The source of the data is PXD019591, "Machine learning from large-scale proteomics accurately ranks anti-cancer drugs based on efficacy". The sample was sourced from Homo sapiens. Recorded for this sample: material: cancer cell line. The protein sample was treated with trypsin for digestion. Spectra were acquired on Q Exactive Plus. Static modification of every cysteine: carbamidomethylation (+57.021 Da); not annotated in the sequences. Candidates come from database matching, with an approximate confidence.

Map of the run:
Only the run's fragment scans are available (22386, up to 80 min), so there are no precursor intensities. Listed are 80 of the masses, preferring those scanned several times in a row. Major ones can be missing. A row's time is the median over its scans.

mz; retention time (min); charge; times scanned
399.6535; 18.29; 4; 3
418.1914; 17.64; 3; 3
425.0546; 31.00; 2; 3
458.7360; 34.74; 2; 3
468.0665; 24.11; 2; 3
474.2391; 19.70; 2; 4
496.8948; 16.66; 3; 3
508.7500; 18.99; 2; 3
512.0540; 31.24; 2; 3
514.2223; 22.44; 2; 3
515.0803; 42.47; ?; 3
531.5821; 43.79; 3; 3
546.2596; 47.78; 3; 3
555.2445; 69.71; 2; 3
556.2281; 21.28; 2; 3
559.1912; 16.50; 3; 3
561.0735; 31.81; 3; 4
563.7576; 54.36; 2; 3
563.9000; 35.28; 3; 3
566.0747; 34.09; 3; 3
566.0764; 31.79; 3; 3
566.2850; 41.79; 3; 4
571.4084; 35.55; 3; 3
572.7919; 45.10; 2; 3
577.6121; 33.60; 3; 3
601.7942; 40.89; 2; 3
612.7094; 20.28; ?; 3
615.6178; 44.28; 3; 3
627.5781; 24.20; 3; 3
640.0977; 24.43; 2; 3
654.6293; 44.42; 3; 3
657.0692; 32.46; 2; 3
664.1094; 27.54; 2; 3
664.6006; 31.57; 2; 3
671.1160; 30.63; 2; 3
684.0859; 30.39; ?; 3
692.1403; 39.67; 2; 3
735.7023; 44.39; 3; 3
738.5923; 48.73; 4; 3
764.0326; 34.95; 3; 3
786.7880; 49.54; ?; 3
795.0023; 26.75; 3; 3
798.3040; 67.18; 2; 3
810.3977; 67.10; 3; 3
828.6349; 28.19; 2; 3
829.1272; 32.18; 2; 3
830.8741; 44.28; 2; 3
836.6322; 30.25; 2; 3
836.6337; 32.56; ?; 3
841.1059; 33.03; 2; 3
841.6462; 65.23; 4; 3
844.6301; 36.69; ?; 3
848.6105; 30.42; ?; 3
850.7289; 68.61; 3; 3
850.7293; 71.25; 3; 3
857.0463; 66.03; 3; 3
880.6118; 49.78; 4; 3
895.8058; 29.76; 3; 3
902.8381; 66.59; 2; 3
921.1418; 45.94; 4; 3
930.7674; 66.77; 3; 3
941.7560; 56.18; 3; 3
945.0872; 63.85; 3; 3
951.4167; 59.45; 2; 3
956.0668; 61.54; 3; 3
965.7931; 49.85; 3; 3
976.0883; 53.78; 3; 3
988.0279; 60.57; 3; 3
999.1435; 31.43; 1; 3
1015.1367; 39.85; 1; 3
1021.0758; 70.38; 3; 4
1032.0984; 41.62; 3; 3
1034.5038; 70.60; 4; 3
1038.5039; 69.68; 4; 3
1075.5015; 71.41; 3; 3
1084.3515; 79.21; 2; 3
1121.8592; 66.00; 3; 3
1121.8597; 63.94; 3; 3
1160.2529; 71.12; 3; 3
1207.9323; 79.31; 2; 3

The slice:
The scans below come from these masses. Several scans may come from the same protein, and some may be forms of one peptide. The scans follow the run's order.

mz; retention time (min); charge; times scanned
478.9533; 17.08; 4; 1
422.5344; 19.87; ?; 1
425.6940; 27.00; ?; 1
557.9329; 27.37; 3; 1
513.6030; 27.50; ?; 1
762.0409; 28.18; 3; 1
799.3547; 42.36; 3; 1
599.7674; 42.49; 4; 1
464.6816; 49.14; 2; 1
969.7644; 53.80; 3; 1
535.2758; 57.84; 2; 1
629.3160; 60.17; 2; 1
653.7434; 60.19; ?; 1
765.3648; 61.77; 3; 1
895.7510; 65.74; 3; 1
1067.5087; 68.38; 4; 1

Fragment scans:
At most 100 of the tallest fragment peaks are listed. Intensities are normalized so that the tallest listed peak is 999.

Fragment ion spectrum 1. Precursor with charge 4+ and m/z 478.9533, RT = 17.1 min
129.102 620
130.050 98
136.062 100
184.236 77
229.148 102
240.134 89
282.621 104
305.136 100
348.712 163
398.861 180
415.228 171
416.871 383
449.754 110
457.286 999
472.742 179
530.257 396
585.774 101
Peptide call: EKNGS[Phospho]EEDDDEKPGKR
Estimated confidence: 90%
Peak identities: y4++ 229.148, b2-H2O 240.134, y6-H2O++ 348.712, y7++ 415.228, y4 457.286, y8++ 472.742, y9++ 530.257, y10-H2O++ 585.774

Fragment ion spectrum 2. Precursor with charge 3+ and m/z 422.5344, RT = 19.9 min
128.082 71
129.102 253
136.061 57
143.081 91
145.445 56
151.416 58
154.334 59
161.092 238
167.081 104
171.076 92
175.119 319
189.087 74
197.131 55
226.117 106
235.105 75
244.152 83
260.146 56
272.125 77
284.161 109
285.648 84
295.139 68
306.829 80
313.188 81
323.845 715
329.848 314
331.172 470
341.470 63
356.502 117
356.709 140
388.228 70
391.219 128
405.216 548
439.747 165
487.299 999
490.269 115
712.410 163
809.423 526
Peptide call: TSTPS[Phospho]PQPSKR
Estimated confidence: 99%
Peak identities: a2 161.092, b2-H2O 171.076, y1 175.119, b2 189.087, y4++ 244.152, b3-H2O 272.125, internal-PSK 313.188, y6++ 356.709, y7-H3PO4++ 391.219, y8-H3PO4++ 439.747, y4 487.299, y9-H3PO4++ 490.269, y6 712.410

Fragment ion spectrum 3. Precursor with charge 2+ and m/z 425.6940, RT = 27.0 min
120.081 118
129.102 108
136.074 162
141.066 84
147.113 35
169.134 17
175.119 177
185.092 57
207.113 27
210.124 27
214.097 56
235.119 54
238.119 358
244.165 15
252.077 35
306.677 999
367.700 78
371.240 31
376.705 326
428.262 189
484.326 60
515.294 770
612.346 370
Peptide call: S[Phospho]APSGPVR
Estimated confidence: 99%
Peak identities: b2-H3PO4 141.066, y1 175.119, internal-PS 185.092, b3-H3PO4 238.119, y6++ 306.677, y3 371.240, parent-H3PO4++ 376.705, y4 428.262, y5 515.294, y6 612.346

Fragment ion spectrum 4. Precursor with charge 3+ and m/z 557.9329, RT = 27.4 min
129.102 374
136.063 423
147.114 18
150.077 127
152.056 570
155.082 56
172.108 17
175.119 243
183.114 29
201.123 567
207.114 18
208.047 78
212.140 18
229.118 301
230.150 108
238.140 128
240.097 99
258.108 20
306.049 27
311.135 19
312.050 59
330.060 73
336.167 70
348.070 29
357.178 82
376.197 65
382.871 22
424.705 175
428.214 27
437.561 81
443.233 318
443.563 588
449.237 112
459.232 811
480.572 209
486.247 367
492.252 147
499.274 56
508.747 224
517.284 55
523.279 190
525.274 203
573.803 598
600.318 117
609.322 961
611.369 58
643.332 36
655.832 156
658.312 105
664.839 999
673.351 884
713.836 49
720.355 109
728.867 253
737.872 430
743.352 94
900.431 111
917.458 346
Peptide call: VEQATKPS[Phospho]FESGRR
Estimated confidence: 95%
Peak identities: y1 175.119, a2 201.123, internal-TK-H2O 212.140, b2 229.118, internal-TK 230.150, y4++ 238.140, internal-EQ-H2O 240.097, internal-EQ 258.108, b3 357.178, y6++ 376.197, b4 428.214, y8-H3PO4++ 459.232, y9-H3PO4++ 523.279, parent-H3PO4+++ 525.274, y10-H3PO4++ 573.803, y11-H3PO4++ 609.322, y11++ 658.312, y12-H3PO4++ 673.351, y13-H3PO4++ 737.872, y8-H3PO4 917.458

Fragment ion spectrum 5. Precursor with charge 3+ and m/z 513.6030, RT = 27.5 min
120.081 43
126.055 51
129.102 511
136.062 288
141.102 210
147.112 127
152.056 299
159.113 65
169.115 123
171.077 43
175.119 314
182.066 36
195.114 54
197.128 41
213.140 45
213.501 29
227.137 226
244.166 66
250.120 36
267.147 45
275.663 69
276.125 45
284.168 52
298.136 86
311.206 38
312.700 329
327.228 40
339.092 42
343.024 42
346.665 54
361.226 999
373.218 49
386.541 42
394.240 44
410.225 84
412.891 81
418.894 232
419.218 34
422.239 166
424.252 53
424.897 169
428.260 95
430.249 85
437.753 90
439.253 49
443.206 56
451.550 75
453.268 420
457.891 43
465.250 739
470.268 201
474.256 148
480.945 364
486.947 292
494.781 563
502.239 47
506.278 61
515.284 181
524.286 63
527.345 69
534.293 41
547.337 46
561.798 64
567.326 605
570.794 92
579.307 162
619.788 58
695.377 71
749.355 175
Peptide call: GRRT[Phospho]PPVQPPPTR
Estimated confidence: 99%
Peak identities: y1 175.119, b4-H3PO4++ 227.137, b5-H3PO4++ 275.663, b4++ 276.125, y5++ 284.168, y3 373.218, internal-PPVQ 422.239, b8-H3PO4++ 437.753, b4-H3PO4 453.268, y4 470.268, parent-H3PO4+++ 480.945, y9++ 494.781, y5 567.326, y6 695.377

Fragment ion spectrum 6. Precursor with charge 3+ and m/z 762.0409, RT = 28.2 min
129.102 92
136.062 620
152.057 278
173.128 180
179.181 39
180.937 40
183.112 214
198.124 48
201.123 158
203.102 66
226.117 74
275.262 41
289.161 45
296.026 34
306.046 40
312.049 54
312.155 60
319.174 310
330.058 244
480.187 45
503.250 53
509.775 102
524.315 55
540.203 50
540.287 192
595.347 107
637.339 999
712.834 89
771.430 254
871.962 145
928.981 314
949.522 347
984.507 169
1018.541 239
Peptide call: VTENGGSPQGIKS[Phospho]PSKPPGPNR
Estimated confidence: 90%
Peak identities: a2 173.128, b2-H2O 183.112, internal-PQ-CO 198.124, b2 201.123, internal-PQ 226.117, y2 289.161, b3-H2O 312.155, y6++ 319.174, internal-KS[Phospho]PS 480.187, y10-H3PO4++ 509.775, internal-PQGIK 524.315, y5 540.287, y6 637.339, y15-H3PO4++ 771.430, y18-H3PO4++ 871.962, y19-H3PO4++ 928.981, y9 949.522, y10-H3PO4 1018.541

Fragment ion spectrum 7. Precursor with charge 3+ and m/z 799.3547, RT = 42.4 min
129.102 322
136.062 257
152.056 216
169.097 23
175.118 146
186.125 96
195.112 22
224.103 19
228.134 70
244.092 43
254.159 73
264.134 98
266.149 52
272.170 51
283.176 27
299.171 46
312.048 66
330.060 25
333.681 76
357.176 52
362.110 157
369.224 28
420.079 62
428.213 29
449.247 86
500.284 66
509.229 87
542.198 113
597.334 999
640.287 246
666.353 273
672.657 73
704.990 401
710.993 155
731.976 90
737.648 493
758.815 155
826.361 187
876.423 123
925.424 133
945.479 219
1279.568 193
Peptide call: GKPPS[Phospho]PTPWSGSNMKS[Phospho]PPVER
Estimated confidence: 90%
Peak identities: b2-NH3 169.097, y1 175.118, b2 186.125, b3-NH3 266.149, b3 283.176, y5++ 299.171, y6-H3PO4++ 333.681, internal-PPS[Phospho] 362.110, b5-H3PO4 449.247, y4 500.284, y5 597.334, y6-H3PO4 666.353, y19+++ 737.648, y14++ 826.361, y16-H3PO4++ 876.423, y16++ 925.424

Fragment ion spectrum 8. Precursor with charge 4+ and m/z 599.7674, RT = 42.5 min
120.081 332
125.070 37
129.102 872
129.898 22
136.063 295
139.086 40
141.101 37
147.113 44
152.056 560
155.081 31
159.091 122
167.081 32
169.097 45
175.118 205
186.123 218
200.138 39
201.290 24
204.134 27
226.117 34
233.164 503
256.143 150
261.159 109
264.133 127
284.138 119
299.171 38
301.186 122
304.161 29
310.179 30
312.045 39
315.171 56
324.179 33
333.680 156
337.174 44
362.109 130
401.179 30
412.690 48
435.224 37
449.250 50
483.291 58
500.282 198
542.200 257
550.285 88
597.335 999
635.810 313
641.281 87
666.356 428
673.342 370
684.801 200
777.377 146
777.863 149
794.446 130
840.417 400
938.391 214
Same neutral mass as scan 7, in a different charge state and at about the same time. Recurring here: that scan's b2, y1, y4, y5 and y5++.
Peptide call: GKPPS[Phospho]PTPWSGSNMKS[Phospho]PPVER
Estimated confidence: 80%
Other candidates: GKPPSPT[Phospho]PWSGSNMKS[Phospho]PPVER (15%)
Peak identities for the first candidate: W immonium 159.091, b2-NH3 169.097, y1 175.118, b2 186.123, y5++ 299.171, y2 304.161, b7-H3PO4++ 324.179, y6-H3PO4++ 333.680, internal-PPS[Phospho] 362.109, b8-H2O++ 412.690, b5-H3PO4 449.250, y4 500.282, y5 597.335, y12-H3PO4++ 635.810, y11++ 641.281, y6-H3PO4 666.356, y12++ 684.801, y14-H3PO4++ 777.377, y7-H3PO4 794.446

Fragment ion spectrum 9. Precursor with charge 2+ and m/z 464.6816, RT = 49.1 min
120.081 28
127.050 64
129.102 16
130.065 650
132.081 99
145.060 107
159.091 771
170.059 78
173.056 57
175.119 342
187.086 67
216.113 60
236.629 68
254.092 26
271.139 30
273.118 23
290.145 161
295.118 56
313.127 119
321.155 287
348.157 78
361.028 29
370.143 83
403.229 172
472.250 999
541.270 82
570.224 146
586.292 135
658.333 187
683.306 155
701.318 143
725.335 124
Peptide call: DGWS[Phospho]LDR
Estimated confidence: 99%
Peak identities: a2 145.060, W immonium 159.091, b2 173.056, y1 175.119, y4-H3PO4++ 236.629, y2-NH3 273.118, y2 290.145, y5-NH3++ 370.143, y3 403.229, y4-H3PO4 472.250, y4 570.224, y5-H3PO4 658.333

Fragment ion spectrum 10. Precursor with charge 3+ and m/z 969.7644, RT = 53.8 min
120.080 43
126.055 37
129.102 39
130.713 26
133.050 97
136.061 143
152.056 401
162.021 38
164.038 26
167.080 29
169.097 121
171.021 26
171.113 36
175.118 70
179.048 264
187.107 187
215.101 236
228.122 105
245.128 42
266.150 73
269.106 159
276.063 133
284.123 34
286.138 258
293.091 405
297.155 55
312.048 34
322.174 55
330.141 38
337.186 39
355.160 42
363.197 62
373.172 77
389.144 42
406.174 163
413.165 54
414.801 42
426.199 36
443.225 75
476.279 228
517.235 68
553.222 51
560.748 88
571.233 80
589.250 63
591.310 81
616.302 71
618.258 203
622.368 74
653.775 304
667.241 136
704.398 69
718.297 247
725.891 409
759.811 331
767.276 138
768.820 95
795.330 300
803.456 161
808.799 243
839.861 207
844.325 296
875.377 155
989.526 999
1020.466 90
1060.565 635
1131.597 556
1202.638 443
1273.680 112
Peptide call: HMLT[Phospho]HTDSQSDAETAAAAGEVLDLTSR
Estimated confidence: 40%
Other candidates: HMLTHTDS[Phospho]QSDAETAAAAGEVLDLTSR (25%); HMLTHT[Phospho]DSQSDAETAAAAGEVLDLTSR (20%); HMLTHTDSQS[Phospho]DAETAAAAGEVLDLTSR (10%)
Peak identities for the first candidate: y1 175.118, y2-NH3 245.128, b2 269.106, internal-GEV 286.138, y3 363.197, internal-AETA 373.172, y4 476.279, b9-H3PO4++ 517.235, b10-H3PO4++ 560.748, y5 591.310, b11-H3PO4++ 618.258, b12-H3PO4++ 653.775, b11++ 667.241, y6 704.398, b13-H3PO4++ 718.297, b13++ 767.276, b14-H3PO4++ 768.820, y7 803.456, b14-H2O++ 808.799, b16-H3PO4++ 839.861, b15-H2O++ 844.325, b17-H3PO4++ 875.377, y9 989.526, y10 1060.565, y11 1131.597, y12 1202.638, y13 1273.680

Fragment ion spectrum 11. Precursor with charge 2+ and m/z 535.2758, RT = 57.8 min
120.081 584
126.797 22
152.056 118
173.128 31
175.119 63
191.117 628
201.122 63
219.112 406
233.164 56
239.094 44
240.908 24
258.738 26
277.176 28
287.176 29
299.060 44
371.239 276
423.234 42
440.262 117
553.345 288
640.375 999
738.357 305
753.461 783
Peptide call: AFISLS[Phospho]PVR
Estimated confidence: 99%
Peak identities: F immonium 120.081, internal-IS-CO 173.128, y1 175.119, a2 191.117, internal-IS 201.122, b2 219.112, y5-H3PO4++ 277.176, y3 371.239, y4-H3PO4 440.262, y5-H3PO4 553.345, y6-H3PO4 640.375, y6 738.357, y7-H3PO4 753.461

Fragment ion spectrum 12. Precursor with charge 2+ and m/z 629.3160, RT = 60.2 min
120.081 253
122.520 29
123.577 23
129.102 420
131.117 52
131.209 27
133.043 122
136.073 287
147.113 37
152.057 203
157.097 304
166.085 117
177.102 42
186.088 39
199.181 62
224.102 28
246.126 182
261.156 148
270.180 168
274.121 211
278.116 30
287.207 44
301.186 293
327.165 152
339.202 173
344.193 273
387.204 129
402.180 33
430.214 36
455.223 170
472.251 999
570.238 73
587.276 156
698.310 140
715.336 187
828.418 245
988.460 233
Peptide call: [Carbamyl]-LLCLQDPNNK
Estimated confidence: 85%
Peak identities: a1 129.102, C(cam) immonium 133.043, y1 147.113, b1 157.097, internal-LC-CO 246.126, y2 261.156, b2 270.180, internal-LC 274.121, internal-LCL 387.204, internal-CLQ 402.180, b3 430.214, y4-NH3 455.223, y4 472.251, y5 587.276, y6-NH3 698.310, y6 715.336, y7 828.418, y8 988.460

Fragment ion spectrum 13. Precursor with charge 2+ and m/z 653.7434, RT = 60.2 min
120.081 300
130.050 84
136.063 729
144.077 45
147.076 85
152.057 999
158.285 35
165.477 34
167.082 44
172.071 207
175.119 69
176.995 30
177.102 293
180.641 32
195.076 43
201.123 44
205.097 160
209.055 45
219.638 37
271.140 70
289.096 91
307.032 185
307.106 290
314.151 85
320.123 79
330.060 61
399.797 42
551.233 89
Peptide call: GFDPTAS[Phospho]PFCQ
Estimated confidence: 95%
Other candidates: GFDPT[Phospho]ASPFCQ (5%)
Peak identities for the first candidate: F immonium 120.081, y1-NH3 130.050, y1 147.076, a2 177.102, b2 205.097, y2-H2O 289.096, y2 307.106, b3 320.123

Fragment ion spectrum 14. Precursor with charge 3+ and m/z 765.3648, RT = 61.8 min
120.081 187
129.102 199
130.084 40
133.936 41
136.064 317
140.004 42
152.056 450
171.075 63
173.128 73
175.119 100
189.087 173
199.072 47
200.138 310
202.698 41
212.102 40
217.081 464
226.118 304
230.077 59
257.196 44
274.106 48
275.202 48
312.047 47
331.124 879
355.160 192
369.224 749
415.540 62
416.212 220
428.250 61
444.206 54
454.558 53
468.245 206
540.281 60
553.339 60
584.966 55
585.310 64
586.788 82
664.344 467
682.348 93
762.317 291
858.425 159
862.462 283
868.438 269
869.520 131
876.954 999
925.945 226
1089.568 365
Peptide call: SENIPQELLSNLGHPES[Phospho]PPR
Estimated confidence: 90%
Peak identities: y1 175.119, a2 189.087, b2-H2O 199.072, b2 217.081, internal-PQ 226.118, b3 331.124, internal-PQE 355.160, y3 369.224, a4 416.212, internal-LLSN 428.250, b4 444.206, internal-IPQE 468.245, y11-H3PO4++ 586.788, y6-H3PO4 664.344, y6 762.317, y8-H3PO4 858.425, y16-H3PO4++ 876.954, y16++ 925.945

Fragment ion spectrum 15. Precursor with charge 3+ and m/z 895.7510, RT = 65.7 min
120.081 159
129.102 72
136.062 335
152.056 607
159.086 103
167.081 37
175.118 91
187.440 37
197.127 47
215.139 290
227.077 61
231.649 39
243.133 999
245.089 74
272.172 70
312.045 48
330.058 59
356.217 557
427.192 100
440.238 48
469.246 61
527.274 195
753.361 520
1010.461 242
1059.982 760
Peptide call: LELLPSAES[Phospho]PVCWLEQPESHQR
Estimated confidence: 75%
Other candidates: LELLPS[Phospho]AESPVCWLEQPESHQR (15%)
Peak identities for the first candidate: y1 175.118, internal-PV 197.127, a2 215.139, b2 243.133, b3 356.217, y3 440.238, y6 753.361, y8 1010.461, y18-H3PO4++ 1059.982

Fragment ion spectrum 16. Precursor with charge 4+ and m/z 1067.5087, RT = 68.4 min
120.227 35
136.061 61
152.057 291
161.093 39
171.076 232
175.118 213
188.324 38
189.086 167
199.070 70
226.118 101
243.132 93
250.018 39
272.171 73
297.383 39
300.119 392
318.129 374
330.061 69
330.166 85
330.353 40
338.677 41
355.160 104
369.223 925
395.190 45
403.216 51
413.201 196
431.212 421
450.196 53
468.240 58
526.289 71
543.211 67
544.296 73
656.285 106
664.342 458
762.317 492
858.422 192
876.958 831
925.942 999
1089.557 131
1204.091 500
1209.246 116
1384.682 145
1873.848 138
Relative to scan 14, the neutral mass is about 1972.93 Da heavier. Shared peaks include scan 14's y1, y3, y6 and y16++.
Peptide call: TSELLSGMGVSALEKEEPDSENIPQELLSNLGHPES[Phospho]PPR
Estimated confidence: 90%
Peak identities: a2 161.093, b2-H2O 171.076, y1 175.118, b2 189.086, internal-PQ 226.118, internal-EL 243.132, y2 272.171, b3-H2O 300.119, b3 318.129, internal-SEL 330.166, internal-PQE 355.160, y3 369.223, a4 403.216, b4-H2O 413.201, b4 431.212, b5-H2O 526.289, b5 544.296, internal-PDSENI 656.285, y6-H3PO4 664.342, y6 762.317, y8-H3PO4 858.422, y16-H3PO4++ 876.958, y16++ 925.942

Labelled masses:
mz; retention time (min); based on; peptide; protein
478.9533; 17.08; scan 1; EKNGS[Phospho]EEDDDEKPGKR; UBN2
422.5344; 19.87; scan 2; TSTPS[Phospho]PQPSKR; SMC5
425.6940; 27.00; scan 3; S[Phospho]APSGPVR; RBMX
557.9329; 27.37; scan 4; VEQATKPS[Phospho]FESGRR; RBMX
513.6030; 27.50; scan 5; GRRT[Phospho]PPVQPPPTR; CCDC61
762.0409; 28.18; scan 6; VTENGGSPQGIKS[Phospho]PSKPPGPNR; RREB1
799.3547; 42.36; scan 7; GKPPS[Phospho]PTPWSGSNMKS[Phospho]PPVER; CCDC61
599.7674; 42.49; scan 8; GKPPS[Phospho]PTPWSGSNMKS[Phospho]PPVER (site uncertain); CCDC61
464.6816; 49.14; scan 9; DGWS[Phospho]LDR; RBM15
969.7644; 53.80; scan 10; HMLT[Phospho]HTDSQSDAETAAAAGEVLDLTSR (site uncertain); RREB1
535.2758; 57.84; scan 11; AFISLS[Phospho]PVR; UBN2
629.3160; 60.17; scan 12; [Carbamyl]-LLCLQDPNNK; KDM3A
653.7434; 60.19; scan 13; GFDPTAS[Phospho]PFCQ (site uncertain); ZC3H4
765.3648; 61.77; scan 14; SENIPQELLSNLGHPES[Phospho]PPR; SKP2
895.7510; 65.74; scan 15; LELLPSAES[Phospho]PVCWLEQPESHQR (site uncertain); MED26
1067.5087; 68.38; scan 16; TSELLSGMGVSALEKEEPDSENIPQELLSNLGHPES[Phospho]PPR; SKP2

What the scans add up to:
- Scans 1 and 11: 2 peptides of Ubinuclein-2 (UBN2, Q6ZU65). These scans cover residues 8-16 and 580-595 of its 1347 residues.
- Scans 3 and 4: 2 peptides of RNA-binding motif protein, X chromosome (RBMX, P38159). These scans cover residues 81-94 and 165-172 of its 391 residues.
- Scans 5, 7 and 8: 2 peptides of Centrosomal protein CCDC61 (CCDC61, Q9Y6R9). These scans cover residues 282-294 and 443-463 of its 512 residues.
- Scans 6 and 10: 2 peptides of Ras-responsive element-binding protein 1 (RREB1, Q92766). These scans cover residues 30-51 and 1264-1290 of its 1687 residues.
- Scans 14 and 16: 2 peptides of S-phase kinase-associated protein 2 (SKP2, Q13309). These scans cover residues 29-67 of its 424 residues.